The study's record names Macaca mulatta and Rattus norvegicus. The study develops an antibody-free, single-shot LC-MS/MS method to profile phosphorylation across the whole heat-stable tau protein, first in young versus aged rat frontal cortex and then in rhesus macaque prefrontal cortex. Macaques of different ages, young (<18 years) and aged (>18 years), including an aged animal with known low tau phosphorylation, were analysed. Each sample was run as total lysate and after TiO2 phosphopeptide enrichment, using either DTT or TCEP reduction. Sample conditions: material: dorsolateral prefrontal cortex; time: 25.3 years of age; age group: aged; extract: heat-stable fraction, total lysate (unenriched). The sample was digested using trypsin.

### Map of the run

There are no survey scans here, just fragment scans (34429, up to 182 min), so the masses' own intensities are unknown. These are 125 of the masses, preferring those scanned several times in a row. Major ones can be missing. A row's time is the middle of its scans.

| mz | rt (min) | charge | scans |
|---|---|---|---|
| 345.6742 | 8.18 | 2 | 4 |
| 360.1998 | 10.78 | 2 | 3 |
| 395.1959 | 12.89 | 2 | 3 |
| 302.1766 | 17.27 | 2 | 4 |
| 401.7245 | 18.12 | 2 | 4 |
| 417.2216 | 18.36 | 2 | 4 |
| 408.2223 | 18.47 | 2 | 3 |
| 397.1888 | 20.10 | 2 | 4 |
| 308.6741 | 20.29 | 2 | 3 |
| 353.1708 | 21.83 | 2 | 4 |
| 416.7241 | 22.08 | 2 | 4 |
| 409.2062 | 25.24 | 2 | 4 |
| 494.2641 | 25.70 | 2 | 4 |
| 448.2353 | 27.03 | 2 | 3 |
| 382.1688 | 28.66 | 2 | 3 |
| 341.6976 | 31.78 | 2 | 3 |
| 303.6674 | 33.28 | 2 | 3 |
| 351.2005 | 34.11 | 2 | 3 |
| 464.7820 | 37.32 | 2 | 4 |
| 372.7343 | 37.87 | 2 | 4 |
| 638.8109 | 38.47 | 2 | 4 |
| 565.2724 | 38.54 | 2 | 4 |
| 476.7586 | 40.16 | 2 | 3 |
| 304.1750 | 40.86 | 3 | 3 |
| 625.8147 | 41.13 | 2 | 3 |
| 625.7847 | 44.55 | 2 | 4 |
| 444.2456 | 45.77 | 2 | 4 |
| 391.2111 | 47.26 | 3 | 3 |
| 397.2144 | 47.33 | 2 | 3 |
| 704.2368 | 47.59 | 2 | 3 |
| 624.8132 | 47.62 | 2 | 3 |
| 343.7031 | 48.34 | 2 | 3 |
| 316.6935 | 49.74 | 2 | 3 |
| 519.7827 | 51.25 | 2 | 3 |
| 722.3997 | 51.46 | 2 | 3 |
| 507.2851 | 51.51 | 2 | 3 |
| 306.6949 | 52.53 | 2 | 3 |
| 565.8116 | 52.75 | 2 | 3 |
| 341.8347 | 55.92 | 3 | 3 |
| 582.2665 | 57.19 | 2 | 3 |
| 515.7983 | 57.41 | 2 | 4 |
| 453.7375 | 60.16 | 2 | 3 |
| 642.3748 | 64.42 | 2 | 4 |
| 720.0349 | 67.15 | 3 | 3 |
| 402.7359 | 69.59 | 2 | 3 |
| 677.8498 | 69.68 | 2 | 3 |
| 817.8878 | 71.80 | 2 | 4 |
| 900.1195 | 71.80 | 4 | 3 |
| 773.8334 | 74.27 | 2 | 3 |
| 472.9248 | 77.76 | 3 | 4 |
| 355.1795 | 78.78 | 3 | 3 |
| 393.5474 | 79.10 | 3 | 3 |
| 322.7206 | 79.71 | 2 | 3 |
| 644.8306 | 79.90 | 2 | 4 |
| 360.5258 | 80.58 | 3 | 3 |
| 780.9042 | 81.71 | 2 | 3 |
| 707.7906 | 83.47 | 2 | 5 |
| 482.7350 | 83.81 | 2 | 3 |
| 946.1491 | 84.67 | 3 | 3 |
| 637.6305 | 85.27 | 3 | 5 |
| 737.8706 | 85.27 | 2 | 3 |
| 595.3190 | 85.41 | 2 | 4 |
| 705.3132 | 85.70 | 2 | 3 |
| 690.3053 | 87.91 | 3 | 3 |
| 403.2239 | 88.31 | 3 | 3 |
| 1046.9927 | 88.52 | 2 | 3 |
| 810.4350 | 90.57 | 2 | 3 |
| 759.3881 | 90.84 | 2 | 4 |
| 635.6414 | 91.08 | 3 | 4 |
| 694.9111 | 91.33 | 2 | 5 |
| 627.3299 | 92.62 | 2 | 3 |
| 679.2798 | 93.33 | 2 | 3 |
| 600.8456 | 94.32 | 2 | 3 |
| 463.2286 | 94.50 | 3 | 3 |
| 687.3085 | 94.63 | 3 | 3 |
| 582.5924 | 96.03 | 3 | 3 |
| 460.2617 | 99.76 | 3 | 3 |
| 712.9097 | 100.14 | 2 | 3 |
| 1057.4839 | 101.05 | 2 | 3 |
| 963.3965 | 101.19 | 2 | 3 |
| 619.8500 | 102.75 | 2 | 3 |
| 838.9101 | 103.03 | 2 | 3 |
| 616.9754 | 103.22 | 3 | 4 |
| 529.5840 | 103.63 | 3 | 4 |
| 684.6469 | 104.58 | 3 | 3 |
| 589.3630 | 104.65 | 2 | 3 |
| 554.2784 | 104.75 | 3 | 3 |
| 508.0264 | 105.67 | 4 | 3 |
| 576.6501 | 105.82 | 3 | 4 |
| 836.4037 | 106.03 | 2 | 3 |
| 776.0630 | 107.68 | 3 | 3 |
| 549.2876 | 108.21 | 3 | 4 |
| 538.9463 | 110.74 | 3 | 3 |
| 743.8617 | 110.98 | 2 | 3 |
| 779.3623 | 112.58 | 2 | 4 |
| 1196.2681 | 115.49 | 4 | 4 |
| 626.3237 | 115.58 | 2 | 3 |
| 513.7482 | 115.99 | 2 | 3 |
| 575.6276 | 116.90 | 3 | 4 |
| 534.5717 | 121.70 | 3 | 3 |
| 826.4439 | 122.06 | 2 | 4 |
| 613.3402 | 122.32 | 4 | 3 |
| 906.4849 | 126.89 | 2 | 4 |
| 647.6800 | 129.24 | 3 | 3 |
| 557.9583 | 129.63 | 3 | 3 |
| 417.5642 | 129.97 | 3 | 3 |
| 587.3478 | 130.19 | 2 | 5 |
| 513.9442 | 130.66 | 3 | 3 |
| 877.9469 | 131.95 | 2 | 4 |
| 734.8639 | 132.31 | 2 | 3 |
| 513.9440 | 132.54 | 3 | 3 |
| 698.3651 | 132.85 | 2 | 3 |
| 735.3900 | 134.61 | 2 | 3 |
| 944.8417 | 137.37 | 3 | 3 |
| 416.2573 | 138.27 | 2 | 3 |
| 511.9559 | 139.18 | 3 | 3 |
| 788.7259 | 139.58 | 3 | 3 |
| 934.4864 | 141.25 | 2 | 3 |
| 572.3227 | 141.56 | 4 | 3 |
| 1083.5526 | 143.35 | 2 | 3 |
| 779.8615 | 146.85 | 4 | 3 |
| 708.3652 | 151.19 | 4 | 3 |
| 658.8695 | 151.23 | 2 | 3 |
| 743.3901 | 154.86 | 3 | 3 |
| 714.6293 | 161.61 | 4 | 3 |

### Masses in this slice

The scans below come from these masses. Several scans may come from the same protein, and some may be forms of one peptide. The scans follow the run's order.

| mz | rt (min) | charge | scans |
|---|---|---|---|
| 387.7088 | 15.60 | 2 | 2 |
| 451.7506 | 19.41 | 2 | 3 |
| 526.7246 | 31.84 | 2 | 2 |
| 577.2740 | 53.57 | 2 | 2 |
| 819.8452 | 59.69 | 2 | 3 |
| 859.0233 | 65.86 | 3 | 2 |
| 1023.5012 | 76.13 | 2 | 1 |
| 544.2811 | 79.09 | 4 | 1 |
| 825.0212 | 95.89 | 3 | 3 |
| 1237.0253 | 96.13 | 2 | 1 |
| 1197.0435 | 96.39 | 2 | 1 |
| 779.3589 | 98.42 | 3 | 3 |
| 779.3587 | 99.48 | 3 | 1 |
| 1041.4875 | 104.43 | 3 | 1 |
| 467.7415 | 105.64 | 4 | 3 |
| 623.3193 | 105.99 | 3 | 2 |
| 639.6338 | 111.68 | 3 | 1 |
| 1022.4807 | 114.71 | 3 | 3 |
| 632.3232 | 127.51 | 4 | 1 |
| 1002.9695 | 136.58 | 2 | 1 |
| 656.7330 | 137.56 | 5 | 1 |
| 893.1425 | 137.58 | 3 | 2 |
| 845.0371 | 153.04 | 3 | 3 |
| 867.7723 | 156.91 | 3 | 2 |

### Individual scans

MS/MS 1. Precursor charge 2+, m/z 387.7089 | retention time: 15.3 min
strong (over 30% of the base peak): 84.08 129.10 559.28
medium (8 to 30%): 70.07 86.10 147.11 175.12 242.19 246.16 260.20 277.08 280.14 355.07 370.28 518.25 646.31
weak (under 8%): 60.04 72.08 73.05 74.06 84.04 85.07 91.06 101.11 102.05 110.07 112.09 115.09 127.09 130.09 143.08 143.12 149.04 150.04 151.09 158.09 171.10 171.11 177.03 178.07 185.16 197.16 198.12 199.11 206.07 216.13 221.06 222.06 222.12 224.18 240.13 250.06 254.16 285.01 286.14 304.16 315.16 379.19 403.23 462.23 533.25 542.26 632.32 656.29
Matches: {"KSPSEAR": "near certain"}
Source protein: Microtubule-associated protein 1B (EGK_16567, G7MU92)
Peak annotations:
mz,ion
84.08,imm(K-NH3)
559.28,y5
646.31,y6
280.14,y5 2+
175.12,y1
70.07,imm(P)
246.16,y2
379.19,precursor-NH3 2+
462.23,y4
216.13,b2
101.11,a1
198.12,b2-H2O
84.04,imm(E-H2O)
102.05,imm(E)
112.09,imm(R-NH3)
199.11,b2-NH3
158.09,y1-NH3
60.04,imm(S)
542.26,y5-NH3

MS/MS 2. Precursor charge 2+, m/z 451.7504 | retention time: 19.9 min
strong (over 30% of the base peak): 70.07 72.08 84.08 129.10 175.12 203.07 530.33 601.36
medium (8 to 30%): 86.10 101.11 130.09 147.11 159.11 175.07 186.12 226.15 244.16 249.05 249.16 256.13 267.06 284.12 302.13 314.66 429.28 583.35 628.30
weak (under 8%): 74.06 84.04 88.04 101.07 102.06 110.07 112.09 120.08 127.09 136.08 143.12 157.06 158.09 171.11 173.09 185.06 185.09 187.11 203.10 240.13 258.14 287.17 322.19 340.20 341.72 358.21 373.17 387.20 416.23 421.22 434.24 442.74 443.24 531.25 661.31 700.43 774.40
Matches: {"DSVATGKPK": "near certain"}
Source protein: Microtubule-associated protein 1B (EGK_16567, G7MU92)
Peak annotations:
mz,ion
72.08,imm(V)
129.10,y1-H2O
84.08,imm(K-NH3)
601.36,y6
70.07,imm(P)
530.33,y5
203.07,b2
284.12,b3-H2O
244.16,y2
186.12,internal GK
147.11,y1
175.07,a2
429.28,y4
302.13,b3
159.11,internal SV-CO
226.15,y2-H2O
130.09,y1-NH3
101.11,imm(K)
583.35,y6-H2O
700.43,y7
287.17,internal TGK
74.06,imm(T)
185.06,b2-H2O
358.21,internal ATGK
143.12,internal VA-CO
240.13,internal SVA-H2O
88.04,a1
171.11,internal VA
173.09,internal AT
443.24,precursor-NH3 2+
258.14,internal SVA
373.17,b4
187.11,internal SV
341.72,y7-H2O 2+

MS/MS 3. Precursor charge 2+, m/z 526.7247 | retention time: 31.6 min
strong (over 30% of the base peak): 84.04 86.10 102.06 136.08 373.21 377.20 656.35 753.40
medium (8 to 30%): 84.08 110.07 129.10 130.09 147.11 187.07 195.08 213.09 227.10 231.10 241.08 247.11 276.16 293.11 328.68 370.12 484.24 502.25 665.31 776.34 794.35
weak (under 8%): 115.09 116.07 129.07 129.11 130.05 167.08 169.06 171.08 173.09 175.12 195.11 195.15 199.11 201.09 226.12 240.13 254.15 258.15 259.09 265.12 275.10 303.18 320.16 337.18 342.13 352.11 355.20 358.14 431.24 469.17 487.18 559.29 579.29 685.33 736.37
Matches: {"EEEYEPEK": "near certain"}
Source protein: Microtubule-associated protein 1B (EGK_16567, G7MU92)
Peak annotations:
mz,ion
373.21,y3
102.06,a1
136.08,imm(Y)
84.04,imm(E-H2O)
129.10,y1-H2O
241.08,b2-H2O
484.24,y4-H2O
147.11,y1
84.08,imm(K-NH3)
665.31,y5
794.35,y6
231.10,a2
776.34,y6-H2O
502.25,y4
370.12,b3-H2O
276.16,y2
130.09,y1-NH3
258.15,y2-H2O
259.09,b2
355.20,y3-H2O
Further peaks fit a co-eluting peptide: EGIPPQQQR, 2+, precursor 526.78. Ions: y1 175.12, b2 187.07, y2 303.18, y3 431.24, y4 559.29, y5 656.35, y6 753.40

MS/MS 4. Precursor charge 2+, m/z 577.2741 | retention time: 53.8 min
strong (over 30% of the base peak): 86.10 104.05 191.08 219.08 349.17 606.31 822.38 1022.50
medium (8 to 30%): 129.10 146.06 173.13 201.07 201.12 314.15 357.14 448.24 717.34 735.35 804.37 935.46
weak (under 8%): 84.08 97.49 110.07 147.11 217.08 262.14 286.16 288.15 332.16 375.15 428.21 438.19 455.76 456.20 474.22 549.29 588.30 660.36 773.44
Matches: {"MSISEGTVSDK": "near certain"}
Source protein: Microtubule-associated protein 1B (EGK_16567, G7MU92)
Peak annotations:
mz,ion
822.38,y8
86.10,imm(L/I)
104.05,imm(M)
219.08,b2
191.08,a2
1022.50,y10
606.31,y6
349.17,y3
735.35,y7
935.46,y9
173.13,internal SI-CO
314.15,b3-H2O
201.07,b2-H2O
201.12,internal SI
804.37,y8-H2O
448.24,y4
129.10,y1-H2O
717.34,y7-H2O
588.30,y6-H2O
262.14,y2
147.11,y1
549.29,y5
84.08,imm(K-NH3)
332.16,b3
375.15,internal SEGT
217.08,internal SE
288.15,internal SIS

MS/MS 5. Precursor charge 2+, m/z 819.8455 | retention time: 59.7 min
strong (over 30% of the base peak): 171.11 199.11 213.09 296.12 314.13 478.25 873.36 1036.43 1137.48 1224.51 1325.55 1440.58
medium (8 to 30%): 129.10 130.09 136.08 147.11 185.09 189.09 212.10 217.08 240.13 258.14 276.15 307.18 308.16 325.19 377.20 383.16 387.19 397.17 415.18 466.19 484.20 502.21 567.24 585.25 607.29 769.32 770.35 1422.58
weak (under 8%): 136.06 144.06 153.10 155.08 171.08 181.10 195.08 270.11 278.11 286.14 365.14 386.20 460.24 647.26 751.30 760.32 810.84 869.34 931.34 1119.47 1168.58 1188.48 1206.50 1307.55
Matches: {"TPDTSTYCYETTEK": "near certain"}
Source protein: Microtubule-associated protein 1B (EGK_16567, G7MU92)
Peak annotations:
mz,ion
314.13,b3
213.09,internal PD
1224.51,y10
171.11,a2
1036.43,y8
1137.48,y9
873.36,y7
478.25,y4
1440.58,y12
1325.55,y11
199.11,b2
296.12,b3-H2O
377.20,y3
129.10,y1-H2O
770.35,y6
147.11,y1
415.18,b4
185.09,internal PD-CO
276.15,y2
769.32,y13 2+
258.14,y2-H2O
607.29,y5
397.17,b4-H2O
484.20,b5-H2O
136.08,imm(Y)
130.09,y1-NH3
217.08,internal DT
502.21,b5
387.19,a4
1422.58,y12-H2O
189.09,internal TS
585.25,b6-H2O
1206.50,y10-H2O
1307.55,y11-H2O
760.32,y13-H2O 2+
810.84,precursor-H2O 2+
869.34,b8
181.10,b2-H2O
286.14,a3
460.24,y4-H2O
171.08,internal TS-H2O
1119.47,y9-H2O

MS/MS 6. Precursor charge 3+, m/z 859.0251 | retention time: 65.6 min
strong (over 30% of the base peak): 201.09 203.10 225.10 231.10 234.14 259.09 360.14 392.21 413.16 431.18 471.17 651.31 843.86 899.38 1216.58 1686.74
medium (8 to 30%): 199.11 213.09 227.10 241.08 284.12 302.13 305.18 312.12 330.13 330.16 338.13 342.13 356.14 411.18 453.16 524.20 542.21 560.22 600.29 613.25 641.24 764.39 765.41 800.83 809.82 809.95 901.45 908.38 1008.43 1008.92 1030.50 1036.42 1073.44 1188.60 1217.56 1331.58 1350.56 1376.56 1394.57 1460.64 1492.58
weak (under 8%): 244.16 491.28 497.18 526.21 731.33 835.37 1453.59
Matches: {"AETEEAEEPEEDGEEHIC(cam)VSASK": "near certain"}
Source protein: Microtubule-associated protein 1B (EGK_16567, G7MU92)
Peak annotations:
mz,ion
201.09,b2
843.86,y15 2+
231.10,internal ET
651.31,y6
392.21,y4
1686.74,y15
471.17,internal PEED
360.14,internal ETE
234.14,y2
413.16,b4-H2O
203.10,internal ET-CO
259.09,internal EE
431.18,b4
899.38,y16-H2O 2+
241.08,internal EE-H2O
302.13,b3
284.12,b3-H2O
213.09,internal ET-H2O
342.13,internal ETE-H2O
312.12,internal EEA-H2O
330.13,internal EEA
1331.58,y12
227.10,internal EP
901.45,y8
1460.64,y13
542.21,b5-H2O
764.39,y7
1030.50,y9
411.18,internal HIC(cam)
356.14,internal EEP
1008.43,y18 2+
199.11,internal EP-CO
305.18,y3
560.22,b5
613.25,b6-H2O
908.38,y16 2+
338.13,internal EEP-H2O
491.28,y5

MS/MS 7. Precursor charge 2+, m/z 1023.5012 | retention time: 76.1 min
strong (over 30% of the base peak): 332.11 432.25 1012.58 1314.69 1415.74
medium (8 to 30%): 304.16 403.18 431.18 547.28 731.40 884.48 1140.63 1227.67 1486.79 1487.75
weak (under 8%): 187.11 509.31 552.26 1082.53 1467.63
Matches: {"TDDVEATSSQPALALDERK": "near certain"}
Source protein: Microtubule-associated protein 1B (EGK_16567, G7MU92)
Peak annotations:
mz,ion
1012.58,y9
332.11,b3
1415.74,y13
432.25,y3
1314.69,y12
1227.67,y11
731.40,y6
1140.63,y10
1486.79,y14
431.18,b4
547.28,y4
403.18,a4

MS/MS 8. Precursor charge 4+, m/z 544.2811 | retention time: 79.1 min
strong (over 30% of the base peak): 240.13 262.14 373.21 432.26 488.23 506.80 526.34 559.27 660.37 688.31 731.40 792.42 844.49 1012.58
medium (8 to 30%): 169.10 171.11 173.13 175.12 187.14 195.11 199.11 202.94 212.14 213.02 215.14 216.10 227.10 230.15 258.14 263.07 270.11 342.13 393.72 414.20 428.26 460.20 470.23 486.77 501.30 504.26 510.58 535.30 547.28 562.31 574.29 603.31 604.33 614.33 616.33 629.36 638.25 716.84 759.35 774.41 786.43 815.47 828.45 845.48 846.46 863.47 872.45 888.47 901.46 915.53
Compared with scan 7, the neutral mass is about 128.11 Da heavier. The peaks in common include that scan's y3, y4, y6 and y9. Shifted by that mass: scan 7's b4 to 559.27 (b5 here).
Matches: {"KTDDVEATSSQPALALDERK": "near certain"}
Source protein: Microtubule-associated protein 1B (EGK_16567, G7MU92)
Peak annotations:
mz,ion
1012.58,y9
731.40,y6
506.80,y9 2+
688.31,b6
844.49,y7
559.27,b5
432.26,y3
660.37,y5
547.28,y4
460.20,b4
230.15,b2
759.35,b7
915.53,y8
614.33,y11 2+
562.31,y10-NH3 2+
212.14,b2-H2O

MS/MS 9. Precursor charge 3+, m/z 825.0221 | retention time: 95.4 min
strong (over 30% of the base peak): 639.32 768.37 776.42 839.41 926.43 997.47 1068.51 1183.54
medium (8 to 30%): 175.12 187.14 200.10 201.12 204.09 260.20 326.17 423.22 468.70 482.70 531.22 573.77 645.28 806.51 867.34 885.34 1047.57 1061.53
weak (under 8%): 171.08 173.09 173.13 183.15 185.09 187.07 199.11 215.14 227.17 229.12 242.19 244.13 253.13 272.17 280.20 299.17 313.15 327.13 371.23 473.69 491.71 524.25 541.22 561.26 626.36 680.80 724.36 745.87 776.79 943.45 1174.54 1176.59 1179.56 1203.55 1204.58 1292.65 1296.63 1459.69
Matches: {"TAAC(cam)HTSSS(ph)PPIDAASAEPYGFR": "toss-up", "TAAC(cam)HTSS(ph)SPPIDAASAEPYGFR": "long shot", "TAAC(cam)HTS(ph)SSPPIDAASAEPYGFR": "long shot", "TAAC(cam)HT(ph)SSSPPIDAASAEPYGFR": "long shot"}
The doubt is over which residue is modified.
Source protein: Microtubule-associated protein 1B (EGK_16567, G7MU92)
Peak annotations (top candidate):
mz,ion
639.32,y5
926.43,y8
997.47,y9
1183.54,y11
1068.51,y10
768.37,y6
839.41,y7
175.12,y1
423.22,internal PPID
201.12,internal ID-CO
326.17,internal PID
745.87,y14 2+
173.09,b2
1296.63,y12
229.12,internal ID
187.07,internal DA
491.71,b10-H3PO4 2+
541.22,b5
244.13,b3

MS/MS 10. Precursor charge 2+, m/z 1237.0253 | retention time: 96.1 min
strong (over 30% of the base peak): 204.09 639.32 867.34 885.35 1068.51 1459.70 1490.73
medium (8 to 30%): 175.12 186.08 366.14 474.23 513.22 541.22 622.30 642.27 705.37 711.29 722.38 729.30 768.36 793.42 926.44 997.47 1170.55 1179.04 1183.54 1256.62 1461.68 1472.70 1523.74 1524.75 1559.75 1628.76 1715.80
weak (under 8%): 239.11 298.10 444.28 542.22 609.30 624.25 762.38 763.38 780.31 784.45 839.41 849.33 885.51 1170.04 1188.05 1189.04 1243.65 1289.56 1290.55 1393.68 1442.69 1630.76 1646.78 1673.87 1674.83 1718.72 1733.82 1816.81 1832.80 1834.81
Matches: {"TAAC(cam)HTSSS(ph)PPIDAASAEPYGFR": "very likely"}
Source protein: Microtubule-associated protein 1B (EGK_16567, G7MU92)
Peak annotations:
mz,ion
1490.73,y14
639.32,y5
885.35,b9-H3PO4
1068.51,y10
642.27,b6
729.30,b7
541.22,b5
175.12,y1
1183.54,y11
513.22,a5
926.44,y8
711.29,b7-H2O
1559.75,y15-H3PO4
1472.70,y14-H2O
997.47,y9
622.30,y5-NH3
768.36,y6
624.25,b6-H2O
1393.68,y13
1646.78,y16-H3PO4
239.11,internal HT
1188.05,precursor-H3PO4 2+
839.41,y7
298.10,internal C(cam)H
1733.82,y17-H3PO4

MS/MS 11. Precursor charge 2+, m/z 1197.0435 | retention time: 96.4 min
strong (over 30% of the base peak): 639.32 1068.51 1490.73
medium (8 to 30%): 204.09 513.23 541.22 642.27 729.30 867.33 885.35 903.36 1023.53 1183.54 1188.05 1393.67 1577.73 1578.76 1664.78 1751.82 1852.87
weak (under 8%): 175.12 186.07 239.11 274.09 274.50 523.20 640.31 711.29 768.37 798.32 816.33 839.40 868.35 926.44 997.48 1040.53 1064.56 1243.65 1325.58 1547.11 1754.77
Against scan 10, the neutral mass is about 79.96 Da lighter. Recurring here: scan 10's y6, y7, y8, y9, y10, y11, y13 and y14.
Matches: {"TAAC(cam)HTSSSPPIDAASAEPYGFR": "near certain"}
Source protein: Microtubule-associated protein 1B (EGK_16567, G7MU92)
Peak annotations:
mz,ion
1490.73,y14
639.32,y5
1068.51,y10
1751.82,y17
885.35,b9-H2O
642.27,b6
1664.78,y16
903.36,b9
541.22,b5
1852.87,y18
1393.67,y13
513.23,a5
729.30,b7
1183.54,y11
816.33,b8
926.44,y8
711.29,b7-H2O
798.32,b8-H2O
1754.77,b18
997.48,y9
768.37,y6
1325.58,b13
175.12,y1
839.40,y7
523.20,b5-H2O
239.11,internal HT

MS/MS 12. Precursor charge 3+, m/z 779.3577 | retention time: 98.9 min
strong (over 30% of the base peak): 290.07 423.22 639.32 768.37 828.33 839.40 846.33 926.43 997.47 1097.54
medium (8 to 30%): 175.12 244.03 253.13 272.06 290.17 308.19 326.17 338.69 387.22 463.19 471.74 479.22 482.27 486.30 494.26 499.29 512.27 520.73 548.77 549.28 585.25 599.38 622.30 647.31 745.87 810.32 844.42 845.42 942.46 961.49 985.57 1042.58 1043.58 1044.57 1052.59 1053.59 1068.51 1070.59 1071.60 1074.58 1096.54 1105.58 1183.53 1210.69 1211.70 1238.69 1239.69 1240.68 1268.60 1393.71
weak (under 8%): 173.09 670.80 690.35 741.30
Relative to scan 11, this peptide measures about 57.02 Da lighter. The peaks in common include that scan's y1, y5, y6, y7, y8, y9, y10 and y11. Shifted by that mass: that scan's b6 to 585.25, b9 to 846.33.
Matches: {"TAACHTSSSPPIDAASAEPYGFR": "near certain"}
Source protein: Microtubule-associated protein 1B (EGK_16567, G7MU92)
Peak annotations:
mz,ion
639.32,y5
926.43,y8
828.33,b9-H2O
423.22,internal PPID
997.47,y9
839.40,y7
768.37,y6
846.33,b9
1183.53,y11
175.12,y1
1068.51,y10
326.17,internal PID
463.19,b10-H2O 2+
745.87,y14 2+
622.30,y5-NH3
520.73,b11 2+
585.25,b6
308.19,internal PPI
494.26,internal PPIDA
741.30,b8-H2O
173.09,b2

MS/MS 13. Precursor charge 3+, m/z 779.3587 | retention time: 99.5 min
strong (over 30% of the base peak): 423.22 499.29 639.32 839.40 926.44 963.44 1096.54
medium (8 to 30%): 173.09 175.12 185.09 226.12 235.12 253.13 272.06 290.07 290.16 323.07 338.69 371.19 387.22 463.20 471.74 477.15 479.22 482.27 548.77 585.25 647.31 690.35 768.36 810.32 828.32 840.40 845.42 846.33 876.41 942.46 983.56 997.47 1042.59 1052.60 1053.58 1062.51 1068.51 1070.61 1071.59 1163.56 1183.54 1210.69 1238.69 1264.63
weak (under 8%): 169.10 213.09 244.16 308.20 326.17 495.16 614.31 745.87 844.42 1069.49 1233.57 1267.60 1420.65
Same precursor as scan 12. Shared peaks include scan 12's y5, y6, y7, y8, y9, y10, y11 and y14 2+.
Matches: {"TAACHTSSSPPIDAASAEPYGFR": "near certain"}
Source protein: Microtubule-associated protein 1B (EGK_16567, G7MU92)
Peak annotations:
mz,ion
639.32,y5
926.44,y8
423.22,internal PPID
839.40,y7
828.32,b9-H2O
768.36,y6
997.47,y9
1183.54,y11
1068.51,y10
876.41,y17 2+
463.20,b10-H2O 2+
371.19,internal IDAA
585.25,b6
175.12,y1
226.12,b3-H2O
173.09,b2
308.20,internal PPI
326.17,internal PID
745.87,y14 2+

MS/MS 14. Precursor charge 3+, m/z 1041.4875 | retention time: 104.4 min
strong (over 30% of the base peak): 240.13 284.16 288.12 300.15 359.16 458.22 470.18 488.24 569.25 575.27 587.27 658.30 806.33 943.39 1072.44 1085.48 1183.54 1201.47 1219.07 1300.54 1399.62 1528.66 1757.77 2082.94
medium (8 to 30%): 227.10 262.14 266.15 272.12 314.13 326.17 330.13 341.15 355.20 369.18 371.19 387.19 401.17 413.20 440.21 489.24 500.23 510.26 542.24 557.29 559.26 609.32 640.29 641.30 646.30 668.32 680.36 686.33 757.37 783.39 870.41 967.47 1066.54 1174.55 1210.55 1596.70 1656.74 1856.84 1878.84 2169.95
Matches: {"VSAEAEVAPVSPEVTQEVVEEHC(cam)ASPEDK": "near certain"}
Source protein: Microtubule-associated protein 1B (EGK_16567, G7MU92)
Peak annotations:
mz,ion
1183.54,y21 2+
1757.77,y15
587.27,b6
569.25,b6-H2O
1300.54,y11
359.16,internal TQE
1085.48,y19 2+
1219.07,y22 2+
575.27,y5
943.39,y8
2082.94,y18
1201.47,y10
284.16,internal PVS
288.12,internal SAE
1399.62,y12
300.15,internal AEV
1072.44,y9
458.22,b5
806.33,y7
1528.66,y13
240.13,b3-H2O
227.10,internal PE
341.15,internal TQE-H2O
272.12,internal AEA
440.21,b5-H2O
686.33,b7
387.19,b4
326.17,internal PEV
413.20,internal VSPE
609.32,internal PVSPEV
646.30,y6
757.37,b8
510.26,internal PVSPE
314.13,internal SPE
262.14,y2
355.20,internal APVS
668.32,b7-H2O
1656.74,y14
369.18,b4-H2O
371.19,internal AEVA
1856.84,y16
2169.95,y19
330.13,internal EAE
401.17,internal AEAE
1174.55,y21-H2O 2+
266.15,internal PVS-H2O
1210.55,y22-NH3 2+

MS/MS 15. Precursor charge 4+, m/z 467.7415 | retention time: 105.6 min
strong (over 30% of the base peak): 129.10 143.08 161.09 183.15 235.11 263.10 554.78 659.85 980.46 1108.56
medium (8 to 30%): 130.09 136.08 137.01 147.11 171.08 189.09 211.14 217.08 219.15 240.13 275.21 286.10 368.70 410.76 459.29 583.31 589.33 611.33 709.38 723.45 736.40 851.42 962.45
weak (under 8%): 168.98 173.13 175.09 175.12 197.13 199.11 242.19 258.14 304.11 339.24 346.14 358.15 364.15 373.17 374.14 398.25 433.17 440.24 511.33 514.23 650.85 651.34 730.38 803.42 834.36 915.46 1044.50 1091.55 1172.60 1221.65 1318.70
Matches: {"STDFVPIKEDFGQEKK": "near certain"}
Source protein: Microtubule-associated protein 1B (EGK_16567, G7MU92)
Peak annotations:
mz,ion
235.11,internal DF-CO
129.10,y1-H2O
659.85,y11 2+
263.10,internal DF
183.15,internal PI-CO
1108.56,y9
554.78,y9 2+
980.46,y8
161.09,a2
736.40,y6
189.09,b2
851.42,y7
583.31,internal PIKED
171.08,b2-H2O
147.11,y1
211.14,internal PI
275.21,y2
589.33,y5
130.09,y1-NH3
709.38,y12 2+
217.08,internal TD
962.45,y8-H2O
286.10,b3-H2O
611.33,y10 2+
368.70,y6 2+
304.11,b3
651.34,y11-NH3 2+
339.24,internal PIK
433.17,b4-H2O
440.24,y11 3+
1221.65,y10
373.17,internal KED
346.14,internal TDF-H2O
258.14,y4-NH3 2+
364.15,internal TDF
650.85,y11-H2O 2+
730.38,internal PIKEDF
242.19,internal IK
1318.70,y11
197.13,internal VP

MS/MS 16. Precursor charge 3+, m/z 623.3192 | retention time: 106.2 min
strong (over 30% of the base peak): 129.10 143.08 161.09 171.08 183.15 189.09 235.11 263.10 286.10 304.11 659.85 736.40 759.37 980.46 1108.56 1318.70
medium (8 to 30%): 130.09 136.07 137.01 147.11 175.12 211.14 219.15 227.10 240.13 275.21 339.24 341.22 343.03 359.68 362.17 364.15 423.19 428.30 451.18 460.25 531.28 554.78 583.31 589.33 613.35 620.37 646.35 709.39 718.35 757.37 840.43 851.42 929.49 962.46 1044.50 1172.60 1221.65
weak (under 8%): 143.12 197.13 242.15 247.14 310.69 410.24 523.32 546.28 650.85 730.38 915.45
Same neutral mass as scan 15, at another charge. Shared peaks include that scan's y7, y8, y9, y9 2+, y10, y11, y11 2+ and y12 2+.
Matches: {"STDFVPIKEDFGQEKK": "near certain"}
Source protein: Microtubule-associated protein 1B (EGK_16567, G7MU92)
Peak annotations:
mz,ion
659.85,y11 2+
129.10,y1-H2O
1318.70,y11
263.10,internal DF
1108.56,y9
183.15,internal PI-CO
171.08,b2-H2O
161.09,a2
980.46,y8
235.11,internal DF-CO
189.09,b2
304.11,b3
736.40,y6
286.10,b3-H2O
211.14,internal PI
851.42,y7
275.21,y2
147.11,y1
554.78,y9 2+
589.33,y5
840.43,y14 2+
583.31,internal PIKED
709.39,y12 2+
219.15,internal FV-CO
451.18,b4
423.19,a4
1221.65,y10
962.46,y8-H2O
130.09,y1-NH3
339.24,internal PIK
364.15,internal TDF
362.17,internal DFV
650.85,y11-H2O 2+
197.13,internal VP
247.14,internal FV
730.38,internal PIKEDF

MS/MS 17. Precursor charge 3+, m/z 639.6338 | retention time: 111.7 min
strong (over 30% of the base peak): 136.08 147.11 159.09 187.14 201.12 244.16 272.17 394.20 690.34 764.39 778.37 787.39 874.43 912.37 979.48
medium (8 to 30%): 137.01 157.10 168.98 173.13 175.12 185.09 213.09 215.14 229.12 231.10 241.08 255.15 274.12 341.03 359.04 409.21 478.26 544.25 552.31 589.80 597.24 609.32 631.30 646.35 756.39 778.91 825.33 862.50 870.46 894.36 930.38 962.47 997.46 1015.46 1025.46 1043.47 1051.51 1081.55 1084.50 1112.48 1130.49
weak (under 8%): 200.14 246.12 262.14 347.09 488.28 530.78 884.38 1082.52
Matches: {"EECPRPMSISPPDFSPK": "very likely"}
Source protein: Microtubule-associated protein 1B (EGK_16567, G7MU92)
Peak annotations:
mz,ion
787.39,y7
690.34,y6
912.37,b8-H2O
394.20,y7 2+
874.43,y8
244.16,y2
147.11,y1
241.08,b2-H2O
930.38,b8
478.26,y4
1025.46,b9-H2O
597.24,b5-H2O
825.33,b7-H2O
1112.48,b10-H2O
231.10,a2
1130.49,b10
1015.46,a9
157.10,y3-H2O 2+
1043.47,b9

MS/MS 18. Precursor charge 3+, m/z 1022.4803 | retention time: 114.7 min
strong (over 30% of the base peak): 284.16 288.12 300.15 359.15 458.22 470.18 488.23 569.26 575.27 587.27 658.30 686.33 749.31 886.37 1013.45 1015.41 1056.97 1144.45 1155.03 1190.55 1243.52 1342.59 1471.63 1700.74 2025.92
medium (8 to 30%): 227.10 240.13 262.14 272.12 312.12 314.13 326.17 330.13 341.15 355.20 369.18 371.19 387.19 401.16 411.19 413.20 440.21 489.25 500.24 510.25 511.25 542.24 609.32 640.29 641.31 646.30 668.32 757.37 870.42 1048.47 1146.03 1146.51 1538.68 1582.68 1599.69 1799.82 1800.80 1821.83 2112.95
Relative to scan 14, the neutral mass is about 57.02 Da lighter. Shared peaks include that scan's b4, b5, b6, b7, b8, y2, y5 and y6. Moved by the same mass: scan 14's y7 to 749.31, y8 to 886.37, y9 to 1015.41, y10 to 1144.45, y11 to 1243.52.
Matches: {"VSAEAEVAPVSPEVTQEVVEEHCASPEDK": "near certain"}
Source protein: Microtubule-associated protein 1B (EGK_16567, G7MU92)
Peak annotations:
mz,ion
1155.03,y21 2+
1013.45,y18 2+
587.27,b6
488.23,y4
1700.74,y15
1243.52,y11
569.26,b6-H2O
359.15,internal TQE
1190.55,y22 2+
1056.97,y19 2+
1144.45,y10
886.37,y8
284.16,internal PVS
300.15,internal AEV
575.27,y5
1471.63,y13
1342.59,y12
288.12,internal SAE
458.22,b5
686.33,b7
749.31,y7
1015.41,y9
240.13,b3-H2O
341.15,internal TQE-H2O
1599.69,y14
609.32,internal PVSPEV
387.19,b4
272.12,internal AEA
326.17,internal PEV
440.21,b5-H2O
510.25,internal PVSPE
413.20,internal VSPE
1146.51,y21-NH3 2+
262.14,y2
757.37,b8
646.30,y6
371.19,internal AEVA
227.10,internal PE
330.13,internal EAE
1799.82,y16
314.13,internal SPE
668.32,b7-H2O
369.18,b4-H2O
355.20,internal APVS
1146.03,y21-H2O 2+
401.16,internal AEAE
312.12,internal EAE-H2O

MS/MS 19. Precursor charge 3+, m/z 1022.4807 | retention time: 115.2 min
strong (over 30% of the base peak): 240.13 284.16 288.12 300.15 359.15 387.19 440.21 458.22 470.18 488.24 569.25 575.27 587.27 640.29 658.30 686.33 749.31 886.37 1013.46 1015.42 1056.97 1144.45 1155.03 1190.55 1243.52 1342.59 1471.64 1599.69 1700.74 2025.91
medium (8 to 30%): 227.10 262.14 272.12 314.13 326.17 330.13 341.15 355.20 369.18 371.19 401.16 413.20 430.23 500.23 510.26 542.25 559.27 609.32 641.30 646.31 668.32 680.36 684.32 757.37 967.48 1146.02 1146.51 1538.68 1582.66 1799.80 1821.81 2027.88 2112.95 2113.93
The same precursor as scan 18. The peaks in common include scan 18's y13, y14, y15, y16, y18 2+, y19 2+, y21 2+ and y22 2+.
Matches: {"VSAEAEVAPVSPEVTQEVVEEHCASPEDK": "near certain"}
Source protein: Microtubule-associated protein 1B (EGK_16567, G7MU92)
Peak annotations:
mz,ion
1155.03,y21 2+
587.27,b6
1700.74,y15
1013.46,y18 2+
569.25,b6-H2O
1243.52,y11
2025.91,y18
1144.45,y10
359.15,internal TQE
1190.55,y22 2+
284.16,internal PVS
1056.97,y19 2+
300.15,internal AEV
886.37,y8
1342.59,y12
240.13,b3-H2O
288.12,internal SAE
1015.42,y9
575.27,y5
1471.64,y13
440.21,b5-H2O
686.33,b7
749.31,y7
458.22,b5
387.19,b4
1599.69,y14
272.12,internal AEA
609.32,internal PVSPEV
413.20,internal VSPE
227.10,internal PE
326.17,internal PEV
341.15,internal TQE-H2O
262.14,y2
757.37,b8
1146.51,y21-NH3 2+
2112.95,y19
314.13,internal SPE
1146.02,y21-H2O 2+
371.19,internal AEVA
510.26,internal PVSPE
355.20,internal APVS
646.31,y6
369.18,b4-H2O
1582.66,y14-NH3
1799.80,y16
559.27,a6
668.32,b7-H2O
330.13,internal EAE
401.16,internal AEAE
684.32,internal PEVTQE
430.23,a5

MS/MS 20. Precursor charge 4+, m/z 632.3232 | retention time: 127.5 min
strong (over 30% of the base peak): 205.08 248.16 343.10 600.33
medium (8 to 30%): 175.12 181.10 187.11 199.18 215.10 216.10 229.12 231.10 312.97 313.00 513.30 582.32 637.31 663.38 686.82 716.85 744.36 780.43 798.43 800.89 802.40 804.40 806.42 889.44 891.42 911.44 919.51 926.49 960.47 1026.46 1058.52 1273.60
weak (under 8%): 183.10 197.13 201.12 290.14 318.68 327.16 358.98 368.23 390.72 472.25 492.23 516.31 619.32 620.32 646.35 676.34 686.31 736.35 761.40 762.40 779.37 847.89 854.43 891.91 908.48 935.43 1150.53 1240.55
Matches: {"KLGDVSPTQIDVSQFGSFKEDTK": "near certain"}
Source protein: Microtubule-associated protein 1B (EGK_16567, G7MU92)
Peak annotations:
mz,ion
600.33,b6
248.16,y2
911.44,y8
1058.52,y9
926.49,b9
744.36,y13 2+
637.31,y11 2+
780.43,b8-H2O
582.32,b6-H2O
1273.60,y11
513.30,b5
800.89,y14 2+
798.43,b8
854.43,y7
390.72,b8-H2O 2+
620.32,y5
908.48,b9-H2O
492.23,y4
327.16,internal PTQ

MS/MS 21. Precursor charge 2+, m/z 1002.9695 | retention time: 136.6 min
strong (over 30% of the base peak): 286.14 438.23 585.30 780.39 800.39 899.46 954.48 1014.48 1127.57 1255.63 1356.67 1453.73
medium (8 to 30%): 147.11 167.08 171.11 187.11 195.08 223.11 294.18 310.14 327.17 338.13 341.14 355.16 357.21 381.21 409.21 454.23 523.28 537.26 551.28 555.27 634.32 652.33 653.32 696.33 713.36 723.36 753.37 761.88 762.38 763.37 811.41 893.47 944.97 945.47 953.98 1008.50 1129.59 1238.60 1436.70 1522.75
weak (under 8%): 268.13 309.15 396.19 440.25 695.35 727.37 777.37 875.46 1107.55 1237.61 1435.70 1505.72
Matches: {"LGDVS(ph)PTQIDVSQFGSFK": "near certain"}
Source protein: Microtubule-associated protein 1B (EGK_16567, G7MU92)
Peak annotations:
mz,ion
1014.48,y9
800.39,y7
1127.57,y10
286.14,b3
1453.73,y13
585.30,y5
438.23,y4
899.46,y8
1356.67,y12
780.39,b8-H3PO4
1255.63,y11
954.48,precursor-H3PO4 2+ M+1
762.38,y14-H3PO4 2+ M+1
294.18,y2
761.88,y14-H3PO4 2+
893.47,b9-H3PO4
953.98,precursor-H3PO4 2+
713.36,y6
1522.75,y14-H3PO4
381.21,y3
551.28,b6-H3PO4
1238.60,y11-NH3
147.11,y1
454.23,b5-H3PO4
811.41,y15-H3PO4 2+
652.33,b7-H3PO4
1008.50,b10-H3PO4
696.33,y6-NH3
187.11,internal VS
171.11,b2
1436.70,y13-NH3
555.27,internal PTQID
327.17,internal PTQ
727.37,y13 2+
268.13,b3-H2O
695.35,y6-H2O
309.15,internal PTQ-H2O
1237.61,y11-H2O

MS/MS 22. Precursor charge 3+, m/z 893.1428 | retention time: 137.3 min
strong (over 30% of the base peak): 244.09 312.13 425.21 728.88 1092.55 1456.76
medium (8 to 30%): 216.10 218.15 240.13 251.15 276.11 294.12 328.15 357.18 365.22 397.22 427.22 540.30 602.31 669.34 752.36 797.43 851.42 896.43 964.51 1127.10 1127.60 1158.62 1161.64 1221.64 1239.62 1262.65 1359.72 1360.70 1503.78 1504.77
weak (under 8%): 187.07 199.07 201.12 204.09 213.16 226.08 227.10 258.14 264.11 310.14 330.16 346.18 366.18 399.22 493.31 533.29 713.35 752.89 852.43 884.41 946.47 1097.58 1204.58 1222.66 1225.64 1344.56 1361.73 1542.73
Matches: {"SSHLPTEVIEKPPAVPVSFEISDAK": "near certain"}
Source protein: Microtubule-associated protein 1B (EGK_16567, G7MU92)
Peak annotations:
mz,ion
312.13,b3
1456.76,y14
1092.55,y10
425.21,b4
728.88,y14 2+
427.22,internal PTEV
669.34,internal PTEVIE
294.12,b3-H2O
1359.72,y13
602.31,b11-H2O 2+
397.22,a4
365.22,internal PPAV
851.42,b8
540.30,internal PTEVI
328.15,internal PTE
1127.60,y21 2+ M+1
251.15,internal HL
964.51,b9
218.15,y2
752.36,b7
1127.10,y21 2+
1262.65,y12
1221.64,b11
896.43,y8
258.14,y5-H2O 2+
213.16,internal VI
310.14,internal PTE-H2O
330.16,internal TEV
201.12,y2-NH3
187.07,internal DA
533.29,y5

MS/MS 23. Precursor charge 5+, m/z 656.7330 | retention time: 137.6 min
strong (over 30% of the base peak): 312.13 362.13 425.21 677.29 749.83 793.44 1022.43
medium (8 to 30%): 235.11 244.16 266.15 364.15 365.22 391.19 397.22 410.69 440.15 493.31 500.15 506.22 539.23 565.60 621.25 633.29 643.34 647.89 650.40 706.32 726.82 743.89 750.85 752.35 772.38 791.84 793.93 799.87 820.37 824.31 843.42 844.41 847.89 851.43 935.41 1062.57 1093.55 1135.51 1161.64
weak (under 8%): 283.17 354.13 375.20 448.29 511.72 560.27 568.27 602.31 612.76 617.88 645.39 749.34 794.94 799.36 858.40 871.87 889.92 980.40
Relative to scan 22, the neutral mass is about 602.22 Da heavier. The peaks in common include that scan's b3, b4, b7 and b8. Moved by the same mass: that scan's y2 to 820.37 (y7 here), y5 to 1135.51 (y10 here).
Matches: {"SSHLPTEVIEKPPAVPVSFEISDAKDDSER": "near certain"}
Source protein: Microtubule-associated protein 1B (EGK_16567, G7MU92)
Peak annotations:
mz,ion
425.21,b4
749.83,y13 2+
312.13,b3
793.44,b15 2+
1022.43,y9
820.37,y7
621.25,y5
847.89,y15 2+
843.42,y23 3+
565.60,y15 3+
364.15,internal SFE
743.89,b14 2+
935.41,y8
1093.55,b10
851.43,b8
506.22,y4
391.19,y3
266.15,internal PPA
365.22,internal PPAV
706.32,y12 2+
410.69,y7 2+
752.35,b7
235.11,internal SF
799.87,y14 2+ M+1
397.22,a4
1135.51,y10
799.36,y14 2+
568.27,y10 2+
511.72,y9 2+
560.27,internal PVSFE
749.34,y6

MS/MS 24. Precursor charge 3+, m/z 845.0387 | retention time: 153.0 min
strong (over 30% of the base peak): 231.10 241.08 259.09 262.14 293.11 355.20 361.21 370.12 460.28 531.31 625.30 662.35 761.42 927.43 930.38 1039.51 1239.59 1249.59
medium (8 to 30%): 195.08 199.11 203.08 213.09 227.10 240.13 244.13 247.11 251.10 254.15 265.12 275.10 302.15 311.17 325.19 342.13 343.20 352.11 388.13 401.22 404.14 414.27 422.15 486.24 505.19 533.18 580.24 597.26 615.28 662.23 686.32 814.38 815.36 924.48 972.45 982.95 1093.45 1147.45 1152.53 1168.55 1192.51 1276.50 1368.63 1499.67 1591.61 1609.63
Matches: {"EEEYEPEKMEAEDYVMAVVDK": "near certain"}
Source protein: Microtubule-associated protein 1B (EGK_16567, G7MU92)
Peak annotations:
mz,ion
662.35,y6
241.08,b2-H2O
361.21,y3
761.42,y7
370.12,b3-H2O
262.14,y2
531.31,y5
293.11,internal EY
355.20,internal PEK
259.09,b2
231.10,a2
1039.51,y9
927.43,y16 2+
460.28,y4
1239.59,y11
924.48,y8
686.32,internal PEKMEA
615.28,internal PEKME
227.10,internal EP
388.13,b3
1499.67,y13
302.15,internal VMA
1168.55,y10
1368.63,y12
486.24,internal PEKM
533.18,b4-H2O
814.38,y14 2+
265.12,internal EY-CO
1591.61,b13-H2O
275.10,internal EY-H2O
982.95,y17-H2O 2+
404.14,internal EEY-H2O
401.22,internal VMAV
244.13,y2-H2O
662.23,b5-H2O
1276.50,b10-H2O
422.15,internal EEY
1147.45,b9-H2O
1609.63,b13
199.11,internal EP-CO
203.08,internal MA
343.20,y3-H2O

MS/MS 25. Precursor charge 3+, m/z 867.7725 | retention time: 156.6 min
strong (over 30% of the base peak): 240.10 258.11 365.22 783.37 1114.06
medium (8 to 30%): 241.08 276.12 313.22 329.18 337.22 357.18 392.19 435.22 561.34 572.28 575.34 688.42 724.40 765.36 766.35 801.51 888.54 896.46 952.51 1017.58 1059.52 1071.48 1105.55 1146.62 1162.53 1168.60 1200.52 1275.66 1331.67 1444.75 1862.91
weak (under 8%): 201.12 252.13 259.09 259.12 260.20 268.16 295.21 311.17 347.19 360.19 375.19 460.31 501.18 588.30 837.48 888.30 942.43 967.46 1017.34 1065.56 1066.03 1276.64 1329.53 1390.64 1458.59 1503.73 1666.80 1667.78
Matches: {"SSTVPPGLPVYLDLCYIPNHSNSK": "near certain"}
Source protein: Microtubule-associated protein 1B (EGK_16567, G7MU92)
Peak annotations:
mz,ion
783.37,y7
258.11,b3-H2O
1114.06,y20 2+
365.22,internal PPGL
357.18,b4-H2O
276.12,b3
766.35,y7-NH3
1862.91,y16
392.19,y7 2+
435.22,y4
572.28,y5
1105.55,y20-NH3 2+
1162.53,y10
561.34,internal PPGLPV
896.46,y8
765.36,y7-H2O
1059.52,y9
268.16,internal PGL
1390.64,y12
588.30,internal PVYLD
252.13,internal PPG
1666.80,y14
201.12,internal TV
1503.73,y13
347.19,a4
360.19,internal PVY
375.19,b4

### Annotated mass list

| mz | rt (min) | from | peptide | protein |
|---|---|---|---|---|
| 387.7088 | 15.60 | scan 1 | KSPSEAR | Microtubule-associated protein 1B (G7MU92) |
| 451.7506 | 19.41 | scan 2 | DSVATGKPK | Microtubule-associated protein 1B (G7MU92) |
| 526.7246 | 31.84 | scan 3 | EEEYEPEK | Microtubule-associated protein 1B (G7MU92) |
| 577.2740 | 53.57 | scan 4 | MSISEGTVSDK | Microtubule-associated protein 1B (G7MU92) |
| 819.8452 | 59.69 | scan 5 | TPDTSTYCYETTEK | Microtubule-associated protein 1B (G7MU92) |
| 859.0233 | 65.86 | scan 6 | AETEEAEEPEEDGEEHIC(cam)VSASK | Microtubule-associated protein 1B (G7MU92) |
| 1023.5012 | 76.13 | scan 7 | TDDVEATSSQPALALDERK | Microtubule-associated protein 1B (G7MU92) |
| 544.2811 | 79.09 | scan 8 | KTDDVEATSSQPALALDERK | Microtubule-associated protein 1B (G7MU92) |
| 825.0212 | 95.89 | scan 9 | TAAC(cam)HTSSS(ph)PPIDAASAEPYGFR (site uncertain) | Microtubule-associated protein 1B (G7MU92) |
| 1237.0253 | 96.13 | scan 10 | TAAC(cam)HTSSS(ph)PPIDAASAEPYGFR | Microtubule-associated protein 1B (G7MU92) |
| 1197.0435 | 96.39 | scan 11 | TAAC(cam)HTSSSPPIDAASAEPYGFR | Microtubule-associated protein 1B (G7MU92) |
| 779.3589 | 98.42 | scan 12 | TAACHTSSSPPIDAASAEPYGFR | Microtubule-associated protein 1B (G7MU92) |
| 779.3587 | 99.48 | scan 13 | TAACHTSSSPPIDAASAEPYGFR | Microtubule-associated protein 1B (G7MU92) |
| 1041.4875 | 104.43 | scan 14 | VSAEAEVAPVSPEVTQEVVEEHC(cam)ASPEDK | Microtubule-associated protein 1B (G7MU92) |
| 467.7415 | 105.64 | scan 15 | STDFVPIKEDFGQEKK | Microtubule-associated protein 1B (G7MU92) |
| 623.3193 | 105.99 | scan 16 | STDFVPIKEDFGQEKK | Microtubule-associated protein 1B (G7MU92) |
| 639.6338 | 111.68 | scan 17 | EECPRPMSISPPDFSPK | Microtubule-associated protein 1B (G7MU92) |
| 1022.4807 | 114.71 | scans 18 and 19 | VSAEAEVAPVSPEVTQEVVEEHCASPEDK | Microtubule-associated protein 1B (G7MU92) |
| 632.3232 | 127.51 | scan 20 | KLGDVSPTQIDVSQFGSFKEDTK | Microtubule-associated protein 1B (G7MU92) |
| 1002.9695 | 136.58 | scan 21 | LGDVS(ph)PTQIDVSQFGSFK | Microtubule-associated protein 1B (G7MU92) |
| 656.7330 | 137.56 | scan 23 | SSHLPTEVIEKPPAVPVSFEISDAKDDSER | Microtubule-associated protein 1B (G7MU92) |
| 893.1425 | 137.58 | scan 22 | SSHLPTEVIEKPPAVPVSFEISDAK | Microtubule-associated protein 1B (G7MU92) |
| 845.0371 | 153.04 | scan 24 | EEEYEPEKMEAEDYVMAVVDK | Microtubule-associated protein 1B (G7MU92) |
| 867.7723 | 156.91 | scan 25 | SSTVPPGLPVYLDLCYIPNHSNSK | Microtubule-associated protein 1B (G7MU92) |

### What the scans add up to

- Scans 1, 2, 3, 4, 5, 6, 7, 8, 9, 10, 11, 12, 13, 14, 15, 16, 17, 18, 19, 20, 21, 22, 23, 24 and 25: 18 peptides of Microtubule-associated protein 1B (EGK_16567, G7MU92). These scans cover residues 769-777, 946-968, 1031-1051, 1288-1316, 1345-1374, 1462-1529, 1611-1627, 1811-1833, 2034-2047, 2071-2077 and 2347-2370 of its 2468 residues.